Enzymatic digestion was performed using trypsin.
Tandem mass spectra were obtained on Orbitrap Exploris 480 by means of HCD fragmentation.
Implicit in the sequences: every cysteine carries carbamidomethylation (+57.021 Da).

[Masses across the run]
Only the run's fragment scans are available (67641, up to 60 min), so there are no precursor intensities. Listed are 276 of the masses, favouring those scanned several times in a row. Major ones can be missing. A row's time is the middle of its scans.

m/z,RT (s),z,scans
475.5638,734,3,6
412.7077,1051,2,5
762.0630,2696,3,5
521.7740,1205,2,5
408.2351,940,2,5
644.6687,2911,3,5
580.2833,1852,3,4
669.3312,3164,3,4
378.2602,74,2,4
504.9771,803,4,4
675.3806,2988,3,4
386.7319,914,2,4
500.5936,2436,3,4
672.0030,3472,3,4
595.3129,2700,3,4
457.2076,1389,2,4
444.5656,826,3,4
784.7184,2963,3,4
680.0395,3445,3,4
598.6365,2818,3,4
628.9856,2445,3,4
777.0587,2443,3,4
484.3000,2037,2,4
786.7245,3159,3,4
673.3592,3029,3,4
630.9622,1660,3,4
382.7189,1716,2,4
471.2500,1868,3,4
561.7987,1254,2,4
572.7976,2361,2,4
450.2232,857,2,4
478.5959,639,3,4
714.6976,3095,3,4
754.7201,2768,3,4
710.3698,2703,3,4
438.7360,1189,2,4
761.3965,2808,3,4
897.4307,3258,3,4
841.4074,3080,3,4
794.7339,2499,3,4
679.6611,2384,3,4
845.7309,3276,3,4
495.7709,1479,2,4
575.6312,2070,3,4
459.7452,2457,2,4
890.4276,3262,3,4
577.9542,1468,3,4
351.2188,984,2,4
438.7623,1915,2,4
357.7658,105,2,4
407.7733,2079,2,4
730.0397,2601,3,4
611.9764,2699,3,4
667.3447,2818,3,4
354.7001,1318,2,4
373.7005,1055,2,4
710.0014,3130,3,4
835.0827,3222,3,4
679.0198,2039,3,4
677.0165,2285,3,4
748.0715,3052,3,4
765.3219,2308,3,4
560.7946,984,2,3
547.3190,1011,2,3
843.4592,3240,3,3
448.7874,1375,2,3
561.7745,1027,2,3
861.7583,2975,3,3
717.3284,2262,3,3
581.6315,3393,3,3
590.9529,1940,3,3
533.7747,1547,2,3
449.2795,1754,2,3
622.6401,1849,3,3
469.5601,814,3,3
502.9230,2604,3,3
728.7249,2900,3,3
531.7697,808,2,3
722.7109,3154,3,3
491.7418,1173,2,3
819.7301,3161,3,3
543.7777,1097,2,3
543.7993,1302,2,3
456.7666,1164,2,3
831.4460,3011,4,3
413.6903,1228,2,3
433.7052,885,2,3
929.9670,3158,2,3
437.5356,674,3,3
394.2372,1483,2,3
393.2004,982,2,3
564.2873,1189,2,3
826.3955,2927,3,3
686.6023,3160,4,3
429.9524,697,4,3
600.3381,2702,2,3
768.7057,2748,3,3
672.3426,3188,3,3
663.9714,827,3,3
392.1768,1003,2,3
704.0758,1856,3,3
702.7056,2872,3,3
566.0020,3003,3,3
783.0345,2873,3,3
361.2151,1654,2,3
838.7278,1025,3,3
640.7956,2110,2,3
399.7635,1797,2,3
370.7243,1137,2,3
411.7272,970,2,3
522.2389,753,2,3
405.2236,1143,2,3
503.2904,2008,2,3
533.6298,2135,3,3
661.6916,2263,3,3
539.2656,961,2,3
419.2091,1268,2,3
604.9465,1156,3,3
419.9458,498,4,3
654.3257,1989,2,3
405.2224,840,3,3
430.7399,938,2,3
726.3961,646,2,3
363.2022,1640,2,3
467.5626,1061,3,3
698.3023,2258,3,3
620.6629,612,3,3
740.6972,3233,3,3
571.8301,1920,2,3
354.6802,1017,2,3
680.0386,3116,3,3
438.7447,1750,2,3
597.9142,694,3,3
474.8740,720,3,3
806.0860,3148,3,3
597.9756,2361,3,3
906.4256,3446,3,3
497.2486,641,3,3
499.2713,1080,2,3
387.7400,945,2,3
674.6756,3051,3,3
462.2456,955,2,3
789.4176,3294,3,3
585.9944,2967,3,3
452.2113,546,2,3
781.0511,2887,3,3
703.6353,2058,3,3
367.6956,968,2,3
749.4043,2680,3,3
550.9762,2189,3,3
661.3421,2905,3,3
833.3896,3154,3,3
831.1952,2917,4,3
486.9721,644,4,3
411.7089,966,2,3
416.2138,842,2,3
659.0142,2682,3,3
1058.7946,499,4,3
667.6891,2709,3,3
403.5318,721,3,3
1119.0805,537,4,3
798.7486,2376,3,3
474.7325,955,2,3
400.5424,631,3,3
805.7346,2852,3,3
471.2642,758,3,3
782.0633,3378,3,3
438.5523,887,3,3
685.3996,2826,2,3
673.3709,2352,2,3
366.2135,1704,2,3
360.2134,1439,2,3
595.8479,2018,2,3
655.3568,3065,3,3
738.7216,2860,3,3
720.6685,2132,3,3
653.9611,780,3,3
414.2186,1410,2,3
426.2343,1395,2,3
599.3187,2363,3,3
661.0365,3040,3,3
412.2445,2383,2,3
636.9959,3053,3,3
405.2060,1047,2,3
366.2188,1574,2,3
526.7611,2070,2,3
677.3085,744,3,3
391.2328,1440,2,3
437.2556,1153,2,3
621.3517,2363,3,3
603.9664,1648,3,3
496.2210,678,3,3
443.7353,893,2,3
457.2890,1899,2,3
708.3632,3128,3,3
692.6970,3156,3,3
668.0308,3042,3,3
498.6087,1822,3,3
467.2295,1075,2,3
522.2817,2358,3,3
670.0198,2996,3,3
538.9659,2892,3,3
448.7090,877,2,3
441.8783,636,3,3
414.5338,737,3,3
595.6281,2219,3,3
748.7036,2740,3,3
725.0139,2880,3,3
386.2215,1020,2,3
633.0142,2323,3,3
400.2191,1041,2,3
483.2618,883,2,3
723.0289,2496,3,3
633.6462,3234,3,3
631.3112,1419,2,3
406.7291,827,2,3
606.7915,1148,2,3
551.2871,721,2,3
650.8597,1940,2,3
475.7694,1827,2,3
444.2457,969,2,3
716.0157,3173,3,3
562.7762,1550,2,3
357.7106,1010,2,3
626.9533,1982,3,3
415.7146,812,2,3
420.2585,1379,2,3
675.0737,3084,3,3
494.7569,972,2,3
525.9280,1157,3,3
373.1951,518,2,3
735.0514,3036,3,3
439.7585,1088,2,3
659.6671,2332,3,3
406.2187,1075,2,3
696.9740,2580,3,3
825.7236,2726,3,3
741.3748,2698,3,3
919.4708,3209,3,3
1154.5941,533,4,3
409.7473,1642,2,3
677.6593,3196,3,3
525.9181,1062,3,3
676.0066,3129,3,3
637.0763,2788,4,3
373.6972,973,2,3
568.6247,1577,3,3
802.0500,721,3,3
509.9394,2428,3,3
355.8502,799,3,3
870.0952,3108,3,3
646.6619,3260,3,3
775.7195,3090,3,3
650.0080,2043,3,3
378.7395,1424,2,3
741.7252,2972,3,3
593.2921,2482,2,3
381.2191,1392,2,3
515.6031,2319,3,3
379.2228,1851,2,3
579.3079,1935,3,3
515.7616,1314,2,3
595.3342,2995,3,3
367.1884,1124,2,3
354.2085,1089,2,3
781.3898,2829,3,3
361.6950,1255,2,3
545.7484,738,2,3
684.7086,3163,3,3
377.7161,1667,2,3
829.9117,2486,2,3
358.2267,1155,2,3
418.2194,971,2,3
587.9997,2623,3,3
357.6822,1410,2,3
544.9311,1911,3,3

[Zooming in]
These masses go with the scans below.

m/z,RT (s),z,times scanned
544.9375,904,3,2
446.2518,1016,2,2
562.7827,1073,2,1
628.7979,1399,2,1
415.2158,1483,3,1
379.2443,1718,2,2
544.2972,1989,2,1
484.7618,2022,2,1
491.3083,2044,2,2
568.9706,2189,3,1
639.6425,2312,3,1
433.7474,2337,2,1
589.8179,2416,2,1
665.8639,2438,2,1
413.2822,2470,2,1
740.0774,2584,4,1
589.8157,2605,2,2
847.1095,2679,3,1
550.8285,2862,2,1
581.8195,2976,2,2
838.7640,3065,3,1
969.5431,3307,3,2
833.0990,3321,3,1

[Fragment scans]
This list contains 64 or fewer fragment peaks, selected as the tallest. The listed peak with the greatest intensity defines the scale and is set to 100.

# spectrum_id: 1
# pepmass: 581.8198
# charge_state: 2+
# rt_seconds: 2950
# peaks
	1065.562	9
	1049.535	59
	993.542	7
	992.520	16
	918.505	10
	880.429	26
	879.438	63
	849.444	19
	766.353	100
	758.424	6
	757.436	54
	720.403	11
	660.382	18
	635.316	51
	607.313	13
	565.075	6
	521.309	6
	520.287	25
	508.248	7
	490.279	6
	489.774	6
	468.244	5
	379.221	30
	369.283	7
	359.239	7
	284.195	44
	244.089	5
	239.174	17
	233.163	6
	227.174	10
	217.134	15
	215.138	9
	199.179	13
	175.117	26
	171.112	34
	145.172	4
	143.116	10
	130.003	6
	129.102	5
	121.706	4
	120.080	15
Best hit: IGLLMDMTLR
Assignment confidence: confident
Assignments: y1 +R at 175.117; y4 +MTL at 520.287; y5 +D at 635.316; y6 +M at 766.353; y7 +L at 879.438; y8 +L at 992.520; y9 +G at 1049.535; b2 +IG at 171.112; b3 +L at 284.195; a2 at 143.116; int. LL-CO at 199.179; int. TL at 215.138; int. LL at 227.174

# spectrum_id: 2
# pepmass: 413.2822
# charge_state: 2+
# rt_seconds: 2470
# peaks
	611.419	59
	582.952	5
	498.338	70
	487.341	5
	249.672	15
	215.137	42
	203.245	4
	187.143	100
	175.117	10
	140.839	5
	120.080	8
Best hit: TILPLLR
Assignment confidence: possible
Close rivals: TLIPLLR (possible)
Leucine and isoleucine cannot be told apart here.
Assignments, taking the likeliest candidate: y1 +R at 175.117; y4 +PLL at 498.338; y4^2 at 249.672; y5 +L at 611.419; b2 +TI at 215.137; a2 at 187.143

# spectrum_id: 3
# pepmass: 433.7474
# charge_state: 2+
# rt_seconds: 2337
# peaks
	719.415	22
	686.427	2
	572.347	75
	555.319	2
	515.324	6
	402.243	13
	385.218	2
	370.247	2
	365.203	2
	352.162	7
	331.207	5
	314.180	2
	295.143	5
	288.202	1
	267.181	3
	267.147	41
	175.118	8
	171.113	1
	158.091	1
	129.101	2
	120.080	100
Best hit: FFGLAGVR
Assignment confidence: confident
Assignments: y1 +R at 175.118; y3 +GV at 331.207; y4 +A at 402.243; y5 +L at 515.324; y6 +G at 572.347; y7 +F at 719.415; b2 +FF at 295.143; b3 +G at 352.162; y1-NH3 at 158.091; y3-NH3 at 314.180; y4-NH3 at 385.218; y6-NH3 at 555.319; a2 at 267.147; int. GL at 171.113; immonium F at 120.080

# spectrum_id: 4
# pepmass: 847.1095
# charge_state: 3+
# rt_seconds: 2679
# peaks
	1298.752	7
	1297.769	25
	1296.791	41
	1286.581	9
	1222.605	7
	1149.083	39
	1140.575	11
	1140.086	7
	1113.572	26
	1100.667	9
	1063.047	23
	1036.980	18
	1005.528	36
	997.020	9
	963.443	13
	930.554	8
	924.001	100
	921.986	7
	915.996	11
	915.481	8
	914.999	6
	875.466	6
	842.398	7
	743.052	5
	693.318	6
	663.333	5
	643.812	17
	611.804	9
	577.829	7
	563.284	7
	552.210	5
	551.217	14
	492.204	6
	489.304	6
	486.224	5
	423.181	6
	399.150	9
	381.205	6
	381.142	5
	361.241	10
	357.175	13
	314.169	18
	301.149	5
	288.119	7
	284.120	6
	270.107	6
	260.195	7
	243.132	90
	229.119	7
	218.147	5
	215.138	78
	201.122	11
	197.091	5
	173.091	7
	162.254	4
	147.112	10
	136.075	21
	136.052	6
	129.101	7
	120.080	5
Best hit: LEATDYPSDNHPVAVQSLLQTIK
Assignment confidence: confident
Assignments: y1 +K at 147.112; y2 +I at 260.195; y3 +T at 361.241; y4 +Q at 489.304; y8 at 930.554; y10 +AV at 1100.667; y12 +PV at 1296.791; y16^2 at 875.466; y17^2 +P at 924.001; y18^2 +Y at 1005.528; y19^2 +D at 1063.047; y20^2 +T at 1113.572; y21^2 +A at 1149.083; b2 +LE at 243.132; b3 +A at 314.169; b6 +TDY at 693.318; b21^2 at 1140.575; y1-H2O at 129.101; y17-H2O^2 at 914.999; y17-NH3^2 at 915.481; y18-NH3^2 at 997.020; y21-H2O^2 at 1140.086; a2 at 215.138; int. AT at 173.091; int. SL at 201.122; int. ATD-H2O at 270.107; int. ATD at 288.119; int. PSDNH at 551.217; immonium Y at 136.075

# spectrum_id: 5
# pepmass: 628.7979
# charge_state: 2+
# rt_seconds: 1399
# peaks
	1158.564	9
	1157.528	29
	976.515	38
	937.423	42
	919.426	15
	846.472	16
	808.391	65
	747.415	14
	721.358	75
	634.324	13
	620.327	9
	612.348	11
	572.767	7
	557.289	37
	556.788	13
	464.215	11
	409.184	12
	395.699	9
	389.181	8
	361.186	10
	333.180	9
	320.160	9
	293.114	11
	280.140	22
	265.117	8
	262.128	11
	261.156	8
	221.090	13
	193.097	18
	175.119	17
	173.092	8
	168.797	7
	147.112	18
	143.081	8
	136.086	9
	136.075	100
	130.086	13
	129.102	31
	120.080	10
Best hit: VGYESPSQFSR
Assignment confidence: probable
Assignments: y1 +R at 175.119; y6 at 721.358; y6^2 at 361.186; y7 +S at 808.391; y8 +E at 937.423; y10 +GY at 1157.528; b3 +VGY at 320.160; y7-H2O^2 at 395.699; y8-H2O at 919.426; a2 at 129.102; int. GY-CO at 193.097; int. GY at 221.090; int. YE-CO at 265.117; int. YE at 293.114; immonium F at 120.080; immonium Y at 136.075

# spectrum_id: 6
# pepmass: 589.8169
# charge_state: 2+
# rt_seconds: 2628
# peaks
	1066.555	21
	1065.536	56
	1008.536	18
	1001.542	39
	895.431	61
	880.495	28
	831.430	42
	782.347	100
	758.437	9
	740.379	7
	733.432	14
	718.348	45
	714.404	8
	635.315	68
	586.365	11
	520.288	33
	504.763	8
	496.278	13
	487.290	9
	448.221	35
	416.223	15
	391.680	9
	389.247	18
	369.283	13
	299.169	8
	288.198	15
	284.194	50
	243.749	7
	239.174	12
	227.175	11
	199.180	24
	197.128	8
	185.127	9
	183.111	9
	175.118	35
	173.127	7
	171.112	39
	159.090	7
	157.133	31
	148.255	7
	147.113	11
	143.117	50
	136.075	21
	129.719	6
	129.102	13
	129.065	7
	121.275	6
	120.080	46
Relative to scan 1, this peptide measures about 15.99 Da heavier. Recurring here: that scan's b2, b3, y1, y4 and y5. Moved by the same mass: that scan's y6 to 782.347, y7 to 895.431, y9 to 1065.536.
Best hit: IGLLM(+15.99)DMTLR
Assignment confidence: confident
Assignments: y1 +R at 175.118; y2 +L at 288.198; y3 +T at 389.247; y4 +M at 520.288; y5 +D at 635.315; y6 +M(+15.99) at 782.347; y6^2 at 391.680; y7 +L at 895.431; y7^2 at 448.221; y8^2 +L at 504.763; y9 +G at 1065.536; b2 +IG at 171.112; b3 +L at 284.194; y6-CH4SO at 718.348; y7-CH4SO at 831.430; y7-CH4SO^2 at 416.223; y9-CH4SO at 1001.542; a2 at 143.117; int. LL-CO at 199.180; int. LL at 227.175

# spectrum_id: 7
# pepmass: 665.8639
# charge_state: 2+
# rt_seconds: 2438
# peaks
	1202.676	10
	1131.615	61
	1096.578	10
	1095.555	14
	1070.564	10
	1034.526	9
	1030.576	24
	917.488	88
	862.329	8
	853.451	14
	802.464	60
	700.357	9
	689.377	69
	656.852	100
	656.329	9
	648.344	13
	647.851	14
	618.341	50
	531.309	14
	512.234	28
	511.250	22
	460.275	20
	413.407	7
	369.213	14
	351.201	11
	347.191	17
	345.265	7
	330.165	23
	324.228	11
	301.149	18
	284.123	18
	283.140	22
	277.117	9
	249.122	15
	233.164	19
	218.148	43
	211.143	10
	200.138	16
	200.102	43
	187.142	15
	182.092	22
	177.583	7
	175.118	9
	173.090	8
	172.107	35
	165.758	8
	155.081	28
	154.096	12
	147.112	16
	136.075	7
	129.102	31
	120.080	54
Best hit: QATLDLASALEAK
Assignment confidence: confident
Assignments: y1 +K at 147.112; y2 +A at 218.148; y3 +E at 347.191; y4 +L at 460.275; y5 +A at 531.309; y6 +S at 618.341; y7 +A at 689.377; y8 +L at 802.464; y9 +D at 917.488; y10 +L at 1030.576; y11 +T at 1131.615; b2 +QA at 200.102; b3 +T at 301.149; y1-H2O at 129.102; y2-H2O at 200.138; y3-NH3 at 330.165; b2-H2O at 182.092; b3-H2O at 283.140; b3-NH3 at 284.123; b5-H2O at 511.250; b5-NH3 at 512.234; b11-H2O at 1095.555; a2 at 172.107; precursor-H2O^2 at 656.852; int. AT-H2O at 155.081; int. AT at 173.090

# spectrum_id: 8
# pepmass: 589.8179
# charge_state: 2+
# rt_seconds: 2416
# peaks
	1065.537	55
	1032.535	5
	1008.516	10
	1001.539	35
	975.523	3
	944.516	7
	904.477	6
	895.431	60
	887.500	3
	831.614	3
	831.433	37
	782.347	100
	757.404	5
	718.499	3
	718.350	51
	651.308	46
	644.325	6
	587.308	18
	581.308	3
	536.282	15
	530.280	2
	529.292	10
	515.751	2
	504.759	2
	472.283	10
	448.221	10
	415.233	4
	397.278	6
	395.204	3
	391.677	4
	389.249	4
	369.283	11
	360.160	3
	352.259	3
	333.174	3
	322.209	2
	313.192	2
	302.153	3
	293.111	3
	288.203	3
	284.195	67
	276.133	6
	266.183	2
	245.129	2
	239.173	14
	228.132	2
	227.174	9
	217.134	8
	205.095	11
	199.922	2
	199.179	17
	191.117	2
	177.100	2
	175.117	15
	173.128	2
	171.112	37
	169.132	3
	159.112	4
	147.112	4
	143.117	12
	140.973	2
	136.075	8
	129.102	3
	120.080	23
Same precursor as scan 6, but 4 min earlier. A modification may sit on another residue here, which would move the fragments between the two sites. Shared peaks include scan 6's y2, y3, y6, y6^2, y7, y7^2, y8^2 and y9.
Best hit: IGLLMDM(+15.99)TLR
Assignment confidence: confident
Assignments: y1 +R at 175.117; y2 +L at 288.203; y3 +T at 389.249; y4 +M(+15.99) at 536.282; y5 +D at 651.308; y6 +M at 782.347; y6^2 at 391.677; y7 +L at 895.431; y7^2 at 448.221; y8 +L at 1008.516; y8^2 at 504.759; y9 +G at 1065.537; b2 +IG at 171.112; b3 +L at 284.195; b4 +L at 397.278; y4-CH4SO at 472.283; y5-CH4SO at 587.308; y6-CH4SO at 718.350; y7-CH4SO at 831.433; y8-CH4SO at 944.516; y9-CH4SO at 1001.539; b3-H2O at 266.183; a2 at 143.117; a4 at 369.283; int. LL-CO at 199.179; int. LM-CO at 217.134; int. LL at 227.174; int. LM at 245.129; int. GLLM at 415.233

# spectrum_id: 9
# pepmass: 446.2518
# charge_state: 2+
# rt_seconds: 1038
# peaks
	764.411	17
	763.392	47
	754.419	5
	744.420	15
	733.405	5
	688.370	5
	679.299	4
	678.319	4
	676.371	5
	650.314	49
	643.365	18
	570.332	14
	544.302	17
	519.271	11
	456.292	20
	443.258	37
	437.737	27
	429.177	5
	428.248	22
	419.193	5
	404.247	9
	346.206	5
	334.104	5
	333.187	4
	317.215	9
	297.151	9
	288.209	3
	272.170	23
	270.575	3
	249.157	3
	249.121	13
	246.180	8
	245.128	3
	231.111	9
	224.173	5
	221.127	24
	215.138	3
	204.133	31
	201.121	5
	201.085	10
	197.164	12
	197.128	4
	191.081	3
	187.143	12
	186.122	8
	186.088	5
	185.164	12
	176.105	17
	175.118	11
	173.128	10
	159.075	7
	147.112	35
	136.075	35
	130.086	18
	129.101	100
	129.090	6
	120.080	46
Best hit: KLMDSIGK
Assignment confidence: confident
Assignments: y1 +K at 147.112; y2 +G at 204.133; y3 +I at 317.215; y4 +S at 404.247; y5 +D at 519.271; y6 +M at 650.314; y7 +L at 763.392; b6 at 688.370; y1-H2O at 129.101; y1-NH3 at 130.086; y2-H2O at 186.122; b2-H2O at 224.173; precursor-NH3^2 at 437.737; int. MDS at 334.104

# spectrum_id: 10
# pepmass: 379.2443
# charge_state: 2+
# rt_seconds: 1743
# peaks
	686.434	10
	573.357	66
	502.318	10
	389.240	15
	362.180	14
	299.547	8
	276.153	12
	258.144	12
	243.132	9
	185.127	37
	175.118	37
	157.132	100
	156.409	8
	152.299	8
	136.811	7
Best hit: ALALLEK
Assignment confidence: confident
Assignments: y2 +EK at 276.153; y3 +L at 389.240; y4 +L at 502.318; y5 +A at 573.357; y6 +L at 686.434; b2 +AL at 185.127; y2-H2O at 258.144; a2 at 157.132; int. LE at 243.132

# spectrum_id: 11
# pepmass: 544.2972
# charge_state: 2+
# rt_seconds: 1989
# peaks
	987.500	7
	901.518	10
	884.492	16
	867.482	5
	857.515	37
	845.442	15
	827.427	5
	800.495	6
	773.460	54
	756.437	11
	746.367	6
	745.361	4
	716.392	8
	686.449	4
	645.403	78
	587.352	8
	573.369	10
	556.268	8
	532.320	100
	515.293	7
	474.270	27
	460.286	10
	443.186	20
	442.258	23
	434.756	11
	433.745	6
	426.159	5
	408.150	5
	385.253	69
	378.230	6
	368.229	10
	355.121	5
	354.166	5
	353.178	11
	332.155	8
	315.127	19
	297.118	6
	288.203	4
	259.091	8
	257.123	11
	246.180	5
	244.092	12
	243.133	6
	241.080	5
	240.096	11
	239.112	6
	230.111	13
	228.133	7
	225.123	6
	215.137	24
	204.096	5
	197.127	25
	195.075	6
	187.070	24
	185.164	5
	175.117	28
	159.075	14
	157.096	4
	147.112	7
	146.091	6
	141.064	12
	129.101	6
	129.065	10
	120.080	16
Best hit: ADQQIFPIR
Assignment confidence: confident
Assignments: y1 +R at 175.117; y2 +I at 288.203; y3 +P at 385.253; y4 +F at 532.320; y5 +I at 645.403; y6 +Q at 773.460; y7 +Q at 901.518; b2 +AD at 187.070; b3 +Q at 315.127; b4 +Q at 443.186; b5 +I at 556.268; y3-NH3 at 368.229; y4-NH3 at 515.293; y6-NH3 at 756.437; y7-NH3 at 884.492; b3-H2O at 297.118; b4-NH3 at 426.159; a2 at 159.075; int. DQ at 244.092; int. QQ at 257.123; immonium F at 120.080

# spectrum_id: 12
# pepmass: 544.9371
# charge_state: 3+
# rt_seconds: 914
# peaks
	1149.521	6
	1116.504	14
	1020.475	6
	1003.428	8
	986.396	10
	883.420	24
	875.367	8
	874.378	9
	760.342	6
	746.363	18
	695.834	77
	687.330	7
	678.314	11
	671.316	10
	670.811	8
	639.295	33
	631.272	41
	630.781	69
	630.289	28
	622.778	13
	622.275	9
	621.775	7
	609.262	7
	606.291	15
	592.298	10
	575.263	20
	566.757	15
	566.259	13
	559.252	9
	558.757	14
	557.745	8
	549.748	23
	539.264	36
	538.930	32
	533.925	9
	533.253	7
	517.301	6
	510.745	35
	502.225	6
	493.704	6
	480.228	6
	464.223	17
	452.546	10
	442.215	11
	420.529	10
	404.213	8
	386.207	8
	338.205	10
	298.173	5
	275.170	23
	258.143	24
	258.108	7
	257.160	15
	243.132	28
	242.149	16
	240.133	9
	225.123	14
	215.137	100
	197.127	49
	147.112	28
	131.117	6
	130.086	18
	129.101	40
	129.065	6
Best hit: ELLQEHHDNIEQK
Assignment confidence: confident
Assignments: y1 +K at 147.112; y2 +Q at 275.170; y3 +E at 404.213; y4 +I at 517.301; y6 +DN at 746.363; y7 +H at 883.420; y7^2 at 442.215; y8 +H at 1020.475; y8^2 at 510.745; y9 +E at 1149.521; y9^2 at 575.263; y10^2 +Q at 639.295; y11^2 +L at 695.834; y11^3 at 464.223; b2 +EL at 243.132; b9 at 1116.504; b9^2 at 558.757; y1-H2O at 129.101; y1-NH3 at 130.086; y2-H2O at 257.160; y2-NH3 at 258.143; y3-H2O at 386.207; y8-NH3^2 at 502.225; y9-H2O^2 at 566.259; y9-NH3^2 at 566.757; y10-H2O^2 at 630.289; y10-NH3^2 at 630.781; y11-NH3^2 at 687.330; b2-H2O at 225.123; b3-H2O at 338.205; b9-H2O^2 at 549.748; b10-H2O^2 at 606.291; b11-H2O^2 at 670.811; a2 at 215.137; precursor-H2O^3 at 538.930; precursor-NH3^3 at 539.264; int. LQ at 242.149; int. QE at 258.108; b11-H2O^2 iso1 at 671.316

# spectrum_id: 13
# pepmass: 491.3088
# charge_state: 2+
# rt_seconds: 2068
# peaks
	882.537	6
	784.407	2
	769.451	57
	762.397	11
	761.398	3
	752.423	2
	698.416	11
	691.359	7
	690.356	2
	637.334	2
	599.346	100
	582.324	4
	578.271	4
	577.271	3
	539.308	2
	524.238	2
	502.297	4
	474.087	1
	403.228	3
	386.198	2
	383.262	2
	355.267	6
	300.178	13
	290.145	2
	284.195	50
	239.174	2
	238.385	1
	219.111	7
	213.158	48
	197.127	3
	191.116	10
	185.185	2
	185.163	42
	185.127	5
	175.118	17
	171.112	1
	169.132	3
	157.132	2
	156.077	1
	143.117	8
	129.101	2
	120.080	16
Best hit: VLAVPVIDR
Assignment confidence: confident
Assignments: y1 +R at 175.118; y2 +D at 290.145; y3 +I at 403.228; y4 +V at 502.297; y5 +P at 599.346; y5^2 at 300.178; y6 +V at 698.416; y7 +A at 769.451; y8 +L at 882.537; b2 +VL at 213.158; b3 +A at 284.195; b4 +V at 383.262; y3-NH3 at 386.198; y5-NH3 at 582.324; y7-NH3 at 752.423; a2 at 185.163; a4 at 355.267; int. AV-CO at 143.117; int. LA-CO at 157.132; int. VP-CO at 169.132; int. AV at 171.112; int. LA at 185.127; int. VP at 197.127

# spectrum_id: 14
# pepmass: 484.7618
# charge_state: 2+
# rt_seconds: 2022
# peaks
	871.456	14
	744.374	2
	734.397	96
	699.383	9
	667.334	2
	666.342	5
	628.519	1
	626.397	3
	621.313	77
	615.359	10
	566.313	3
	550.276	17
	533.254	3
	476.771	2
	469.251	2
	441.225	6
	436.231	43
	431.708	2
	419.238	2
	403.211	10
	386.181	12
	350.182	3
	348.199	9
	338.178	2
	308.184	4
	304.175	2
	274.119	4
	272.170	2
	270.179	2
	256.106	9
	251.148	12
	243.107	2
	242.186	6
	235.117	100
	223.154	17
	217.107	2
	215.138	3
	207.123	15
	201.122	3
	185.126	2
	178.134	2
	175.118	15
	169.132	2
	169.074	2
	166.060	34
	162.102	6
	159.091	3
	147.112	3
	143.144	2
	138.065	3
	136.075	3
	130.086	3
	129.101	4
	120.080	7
Best hit: PHIAFPMR
Assignment confidence: confident
Assignments: y1 +R at 175.118; y3 +PM at 403.211; y4 +F at 550.276; y5 +A at 621.313; y6 +I at 734.397; y7 +H at 871.456; y7^2 at 436.231; b2 +PH at 235.117; b3 +I at 348.199; b4 +A at 419.238; y3-NH3 at 386.181; y4-NH3 at 533.254; b2-H2O at 217.107; a2 at 207.123; int. IA at 185.126; int. HI-CO at 223.154; int. HI at 251.148; int. HIAF at 469.251; immonium F at 120.080

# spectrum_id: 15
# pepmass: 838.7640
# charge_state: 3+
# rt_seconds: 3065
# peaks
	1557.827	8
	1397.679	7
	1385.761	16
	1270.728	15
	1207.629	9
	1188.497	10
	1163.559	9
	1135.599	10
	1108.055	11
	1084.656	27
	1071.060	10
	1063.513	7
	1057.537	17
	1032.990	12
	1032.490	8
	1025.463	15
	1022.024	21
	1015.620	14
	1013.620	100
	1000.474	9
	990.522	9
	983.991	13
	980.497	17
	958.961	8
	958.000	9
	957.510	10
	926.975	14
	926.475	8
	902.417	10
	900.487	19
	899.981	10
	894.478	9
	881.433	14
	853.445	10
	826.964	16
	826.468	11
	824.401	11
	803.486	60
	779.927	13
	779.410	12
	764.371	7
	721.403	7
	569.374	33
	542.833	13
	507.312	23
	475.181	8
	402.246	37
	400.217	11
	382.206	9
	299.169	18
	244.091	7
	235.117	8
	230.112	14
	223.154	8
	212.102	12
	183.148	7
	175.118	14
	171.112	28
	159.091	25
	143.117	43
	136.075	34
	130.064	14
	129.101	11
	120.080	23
Best hit: AVQTFDFM(+15.99)TADWAPLPHPLLAR selected as M+1
Assignment confidence: confident
Assignments: y1 +R at 175.118; y5 at 569.374; y7 +PH at 803.486; y7^2 at 402.246; y9 +PL at 1013.620; y9^2 at 507.312; y10 +A at 1084.656; y10^2 at 542.833; y11 +W at 1270.728; y12 +D at 1385.761; y16^2 at 926.475; y17^2 +D at 983.991; y19^2 +TF at 1108.055; b2 +AV at 171.112; b3 +Q at 299.169; b4 +T at 400.217; y16-CH4SO^2 at 894.478; y20-NH3^2 at 1163.559; b4-H2O at 382.206; a2 at 143.117; int. QT-H2O at 212.102; int. QT at 230.112; int. PH at 235.117; immonium F at 120.080; immonium W at 159.091; y16^2 iso1 at 926.975

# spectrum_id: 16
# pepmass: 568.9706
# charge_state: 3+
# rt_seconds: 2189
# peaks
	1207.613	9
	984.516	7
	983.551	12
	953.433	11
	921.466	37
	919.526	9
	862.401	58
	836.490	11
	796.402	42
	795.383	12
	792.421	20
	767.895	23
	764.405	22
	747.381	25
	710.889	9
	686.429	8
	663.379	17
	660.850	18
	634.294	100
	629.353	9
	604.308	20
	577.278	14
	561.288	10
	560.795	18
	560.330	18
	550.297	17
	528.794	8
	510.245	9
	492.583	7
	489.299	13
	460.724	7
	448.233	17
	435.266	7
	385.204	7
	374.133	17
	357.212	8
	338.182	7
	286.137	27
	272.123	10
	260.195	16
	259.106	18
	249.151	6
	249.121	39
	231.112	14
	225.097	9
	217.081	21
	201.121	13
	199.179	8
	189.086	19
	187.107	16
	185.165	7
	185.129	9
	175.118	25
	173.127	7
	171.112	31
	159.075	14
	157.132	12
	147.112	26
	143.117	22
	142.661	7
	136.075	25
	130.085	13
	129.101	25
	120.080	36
Best hit: LGDVLSHM(+15.99)YLASAALK
Assignment confidence: confident
Assignments: y1 +K at 147.112; y2 +L at 260.195; y5 +SAA at 489.299; y6 +A at 560.330; y8 +YL at 836.490; y10^2 +HM(+15.99) at 560.795; y11 +S at 1207.613; y11^2 at 604.308; y12^2 +L at 660.850; y14^2 +DV at 767.895; y15^2 +G at 796.402; b2 +LG at 171.112; b3 +D at 286.137; b4 +V at 385.204; y1-H2O at 129.101; y1-NH3 at 130.085; y10-CH4SO^2 at 528.794; y15-CH4SO^2 at 764.405; a2 at 143.117; a4 at 357.212; int. GDV at 272.123; int. LSH at 338.182; immonium Y at 136.075
Probable second peptide in the scan: SEEEIDFLR (2+), giving y1 at 175.118; b2 at 217.081; y3 at 435.266; y4 at 550.297; y5 at 663.379; y6 at 792.421; y7 at 921.466

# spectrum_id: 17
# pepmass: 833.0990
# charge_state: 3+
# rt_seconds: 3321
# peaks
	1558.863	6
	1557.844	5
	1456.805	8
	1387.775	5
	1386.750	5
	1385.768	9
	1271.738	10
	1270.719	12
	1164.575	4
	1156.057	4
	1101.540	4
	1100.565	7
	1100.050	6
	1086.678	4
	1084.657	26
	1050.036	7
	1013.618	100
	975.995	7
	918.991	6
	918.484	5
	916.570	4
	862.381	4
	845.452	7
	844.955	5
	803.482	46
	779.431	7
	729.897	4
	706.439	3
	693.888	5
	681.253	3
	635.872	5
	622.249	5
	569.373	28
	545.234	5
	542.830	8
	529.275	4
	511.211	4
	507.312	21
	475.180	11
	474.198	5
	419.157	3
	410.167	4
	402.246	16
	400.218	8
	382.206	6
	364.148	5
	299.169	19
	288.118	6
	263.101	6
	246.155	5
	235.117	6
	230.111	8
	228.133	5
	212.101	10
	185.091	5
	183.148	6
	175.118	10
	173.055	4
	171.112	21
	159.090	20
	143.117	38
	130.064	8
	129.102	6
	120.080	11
Best hit: AVQTFDFMTADWAPLPHPLLAR
Assignment confidence: probable
Assignments: y1 +R at 175.118; y2 +A at 246.155; y5 +PLL at 569.373; y6 +H at 706.439; y7 +P at 803.482; y7^2 at 402.246; y8 +L at 916.570; y9 +P at 1013.618; y9^2 at 507.312; y10 +A at 1084.657; y10^2 at 542.830; y11 +W at 1270.719; y11^2 at 635.872; y12 +D at 1385.768; y13 +A at 1456.805; y14 +T at 1557.844; y14^2 at 779.431; y15^2 +M at 844.955; y16^2 +F at 918.484; y17^2 +D at 975.995; y19^2 +TF at 1100.050; b2 +AV at 171.112; b3 +Q at 299.169; b4 +T at 400.218; b4-H2O at 382.206; b5-H2O at 529.275; a2 at 143.117; int. QT-H2O at 212.101; int. VQ at 228.133; int. QT at 230.111; int. PH at 235.117; int. FD at 263.101; int. TAD at 288.118; int. TFD at 364.148; int. FDF at 410.167; int. MTAD at 419.157; int. TADW at 474.198; immonium F at 120.080; immonium W at 159.090; y15^2 iso1 at 845.452; y16^2 iso1 at 918.991

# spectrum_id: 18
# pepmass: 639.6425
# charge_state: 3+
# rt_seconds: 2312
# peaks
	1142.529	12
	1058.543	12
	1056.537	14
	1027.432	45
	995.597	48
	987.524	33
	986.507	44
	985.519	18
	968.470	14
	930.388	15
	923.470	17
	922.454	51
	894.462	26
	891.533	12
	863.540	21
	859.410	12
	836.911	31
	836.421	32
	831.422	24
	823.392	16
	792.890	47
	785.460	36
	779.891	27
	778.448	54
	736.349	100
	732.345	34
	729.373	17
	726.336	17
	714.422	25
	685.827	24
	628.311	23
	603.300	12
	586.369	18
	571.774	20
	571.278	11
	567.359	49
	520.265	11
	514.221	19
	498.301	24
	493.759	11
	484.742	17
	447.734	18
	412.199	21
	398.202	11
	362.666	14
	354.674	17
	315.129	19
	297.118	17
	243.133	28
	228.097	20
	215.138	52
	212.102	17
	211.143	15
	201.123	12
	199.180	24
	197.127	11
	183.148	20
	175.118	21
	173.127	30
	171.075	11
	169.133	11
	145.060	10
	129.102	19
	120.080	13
Best hit: GSTSITDLSSHVEEAVER
Assignment confidence: confident
Assignments: y1 +R at 175.118; y5 at 603.300; y6 +E at 732.345; y7 +V at 831.422; y8 +H at 968.470; y8^2 at 484.742; y10 +SS at 1142.529; y10^2 at 571.774; y11^2 +L at 628.311; y12^2 +D at 685.827; y13^2 +T at 736.349; y14^2 +I at 792.890; y15^2 +S at 836.421; b2 +GS at 145.060; b3-H2O at 228.097; b4-H2O at 315.129

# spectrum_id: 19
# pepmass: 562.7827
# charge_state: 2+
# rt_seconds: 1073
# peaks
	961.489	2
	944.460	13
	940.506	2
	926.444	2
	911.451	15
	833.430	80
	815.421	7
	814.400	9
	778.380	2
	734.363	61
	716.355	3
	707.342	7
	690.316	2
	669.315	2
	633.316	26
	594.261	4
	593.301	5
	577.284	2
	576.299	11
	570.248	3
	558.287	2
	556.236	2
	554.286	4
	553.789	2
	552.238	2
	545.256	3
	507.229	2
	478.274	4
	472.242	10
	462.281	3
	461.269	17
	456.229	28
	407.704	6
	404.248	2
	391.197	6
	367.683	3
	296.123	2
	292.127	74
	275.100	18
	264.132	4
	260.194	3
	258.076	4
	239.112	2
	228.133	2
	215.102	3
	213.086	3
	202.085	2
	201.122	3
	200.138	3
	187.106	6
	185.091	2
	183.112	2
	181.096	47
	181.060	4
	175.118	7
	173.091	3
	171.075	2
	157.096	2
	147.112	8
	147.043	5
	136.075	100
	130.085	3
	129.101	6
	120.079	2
Best hit: YQVTGN(+0.98)GGSIK
Assignment confidence: confident
Assignments: y1 +K at 147.112; y2 +I at 260.194; y4 +GS at 404.248; y5 +G at 461.269; y6 +N(+0.98) at 576.299; y7 +G at 633.316; y8 +T at 734.363; y8^2 at 367.683; y9 +V at 833.430; y10 +Q at 961.489; b2 +YQ at 292.127; b3 +V at 391.197; y1-H2O at 129.101; y1-NH3 at 130.085; y6-H2O at 558.287; y8-H2O at 716.355; y9-H2O at 815.421; y10-NH3 at 944.460; y10-H2O^2 at 472.242; b2-NH3 at 275.100; a2 at 264.132; int. VT-H2O at 183.112; int. QV-CO at 200.138; int. VT at 201.122; int. QV at 228.133; immonium Y at 136.075

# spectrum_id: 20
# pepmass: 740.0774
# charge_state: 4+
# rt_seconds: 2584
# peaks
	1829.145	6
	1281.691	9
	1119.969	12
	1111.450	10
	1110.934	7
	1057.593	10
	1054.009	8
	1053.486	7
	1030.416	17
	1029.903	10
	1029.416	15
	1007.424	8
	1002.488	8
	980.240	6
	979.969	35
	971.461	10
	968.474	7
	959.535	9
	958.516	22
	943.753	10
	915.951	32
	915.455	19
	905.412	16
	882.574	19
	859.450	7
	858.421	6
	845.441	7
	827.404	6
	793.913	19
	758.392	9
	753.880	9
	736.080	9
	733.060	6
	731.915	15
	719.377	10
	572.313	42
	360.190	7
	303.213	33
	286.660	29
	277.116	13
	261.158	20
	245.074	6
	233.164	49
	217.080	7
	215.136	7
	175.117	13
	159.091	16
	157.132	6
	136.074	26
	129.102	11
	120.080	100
Best hit: EDFEDRDDENWLCHTLYFPGDKR
Assignment confidence: probable
Assignments: y1 +R at 175.117; y2 +K at 303.213; y4^3 +GD at 159.091; y5 +P at 572.313; y5^2 at 286.660; y6 +F at 719.377; y6^2 at 360.190; y12^2 at 753.880; y15^2 +ENW at 968.474; b2 +ED at 245.074; b17^2 at 1119.969; b16-H2O^2 at 1029.416; b16-NH3^2 at 1029.903; b17-H2O^2 at 1110.934; b17-NH3^2 at 1111.450; a2 at 217.080; int. FE at 277.116; immonium F at 120.080; immonium Y at 136.074

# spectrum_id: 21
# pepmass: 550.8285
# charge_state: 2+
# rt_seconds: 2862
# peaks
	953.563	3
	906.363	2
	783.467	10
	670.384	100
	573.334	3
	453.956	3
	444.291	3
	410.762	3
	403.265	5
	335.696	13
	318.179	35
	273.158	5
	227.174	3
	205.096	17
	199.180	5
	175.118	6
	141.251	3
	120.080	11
Best hit: FGLIPELVGR
Assignment confidence: confident
Assignments: y1 +R at 175.118; y4 +LVG at 444.291; y5 +E at 573.334; y6 +P at 670.384; y6^2 at 335.696; y7 +I at 783.467; y9 +GL at 953.563; b2 +FG at 205.096; b3 +L at 318.179; int. LI-CO at 199.180; int. LI at 227.174; immonium F at 120.080

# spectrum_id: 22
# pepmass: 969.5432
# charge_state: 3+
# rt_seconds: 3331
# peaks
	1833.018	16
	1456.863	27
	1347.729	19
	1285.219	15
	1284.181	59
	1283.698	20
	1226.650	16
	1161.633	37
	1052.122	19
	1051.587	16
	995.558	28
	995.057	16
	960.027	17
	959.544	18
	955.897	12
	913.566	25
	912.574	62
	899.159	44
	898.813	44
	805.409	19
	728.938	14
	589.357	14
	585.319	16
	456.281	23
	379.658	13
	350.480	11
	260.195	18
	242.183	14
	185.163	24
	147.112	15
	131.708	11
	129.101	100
Best hit: VLKDEGYIAGYQISSEIKPLLSIELK
Assignment confidence: probable
Assignments: y1 +K at 147.112; y2 +L at 260.195; y5 +SIE at 589.357; y8 +PLL at 912.574; y13 at 1456.863; y13^2 at 728.938; y17^2 at 959.544; y18^2 +A at 995.057; y21^2 +GYI at 1161.633; y23^2 +DE at 1283.698; y24^2 +K at 1347.729; b4 at 456.281; b5 +E at 585.319; b7 +GY at 805.409; y1-H2O at 129.101; y2-H2O at 242.183; a2 at 185.163; y18^2 iso1 at 995.558

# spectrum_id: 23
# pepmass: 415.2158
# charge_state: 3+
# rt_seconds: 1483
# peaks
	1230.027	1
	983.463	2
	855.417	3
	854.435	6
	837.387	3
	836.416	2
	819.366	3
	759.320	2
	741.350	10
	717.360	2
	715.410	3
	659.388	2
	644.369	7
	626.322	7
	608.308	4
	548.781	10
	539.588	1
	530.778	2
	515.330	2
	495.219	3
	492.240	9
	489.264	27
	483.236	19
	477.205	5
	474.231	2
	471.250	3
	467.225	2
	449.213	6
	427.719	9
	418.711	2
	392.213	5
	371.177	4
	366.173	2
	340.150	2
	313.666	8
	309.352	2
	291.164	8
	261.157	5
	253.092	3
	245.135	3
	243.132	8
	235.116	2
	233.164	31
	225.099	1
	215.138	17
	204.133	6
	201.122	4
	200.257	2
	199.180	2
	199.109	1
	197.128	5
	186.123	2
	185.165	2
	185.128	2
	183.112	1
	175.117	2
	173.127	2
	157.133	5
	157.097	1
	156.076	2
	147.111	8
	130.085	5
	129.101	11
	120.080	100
Best hit: FLELDHPTSGK
Assignment confidence: confident
Assignments: y1 +K at 147.111; y2 +G at 204.133; y3 +S at 291.164; y4 +T at 392.213; y5 +P at 489.264; y5^2 at 245.135; y6 +H at 626.322; y6^2 at 313.666; y7 +D at 741.350; y7^2 at 371.177; y8 +L at 854.435; y8^2 at 427.719; y9 +E at 983.463; y9^2 at 492.240; y10^2 +L at 548.781; b2 +FL at 261.157; y1-H2O at 129.101; y1-NH3 at 130.085; y2-H2O at 186.123; y5-H2O at 471.250; y6-H2O at 608.308; y8-H2O at 836.416; y8-H2O^2 at 418.711; y9-H2O^2 at 483.236; a2 at 233.164; int. LE-CO at 215.138; int. DH-CO at 225.099; int. HP at 235.116; int. LE at 243.132; int. DH at 253.092; int. LDH at 366.173; int. ELDH at 495.219; immonium F at 120.080

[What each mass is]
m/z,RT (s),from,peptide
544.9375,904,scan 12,ELLQEHHDNIEQK
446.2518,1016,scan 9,KLMDSIGK
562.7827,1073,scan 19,YQVTGN(+0.98)GGSIK
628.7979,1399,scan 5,VGYESPSQFSR
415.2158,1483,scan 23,FLELDHPTSGK
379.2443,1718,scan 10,ALALLEK
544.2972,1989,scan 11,ADQQIFPIR
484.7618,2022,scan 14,PHIAFPMR
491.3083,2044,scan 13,VLAVPVIDR
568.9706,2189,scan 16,LGDVLSHM(+15.99)YLASAALK
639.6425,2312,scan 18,GSTSITDLSSHVEEAVER
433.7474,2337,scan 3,FFGLAGVR
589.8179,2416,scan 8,IGLLMDM(+15.99)TLR
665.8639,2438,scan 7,QATLDLASALEAK
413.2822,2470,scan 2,TILPLLR (I or L uncertain)
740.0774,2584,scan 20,EDFEDRDDENWLCHTLYFPGDKR
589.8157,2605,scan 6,IGLLM(+15.99)DMTLR
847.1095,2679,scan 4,LEATDYPSDNHPVAVQSLLQTIK
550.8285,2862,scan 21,FGLIPELVGR
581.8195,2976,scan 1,IGLLMDMTLR
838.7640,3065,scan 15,AVQTFDFM(+15.99)TADWAPLPHPLLAR selected as M+1
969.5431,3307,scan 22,VLKDEGYIAGYQISSEIKPLLSIELK
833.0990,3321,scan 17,AVQTFDFMTADWAPLPHPLLAR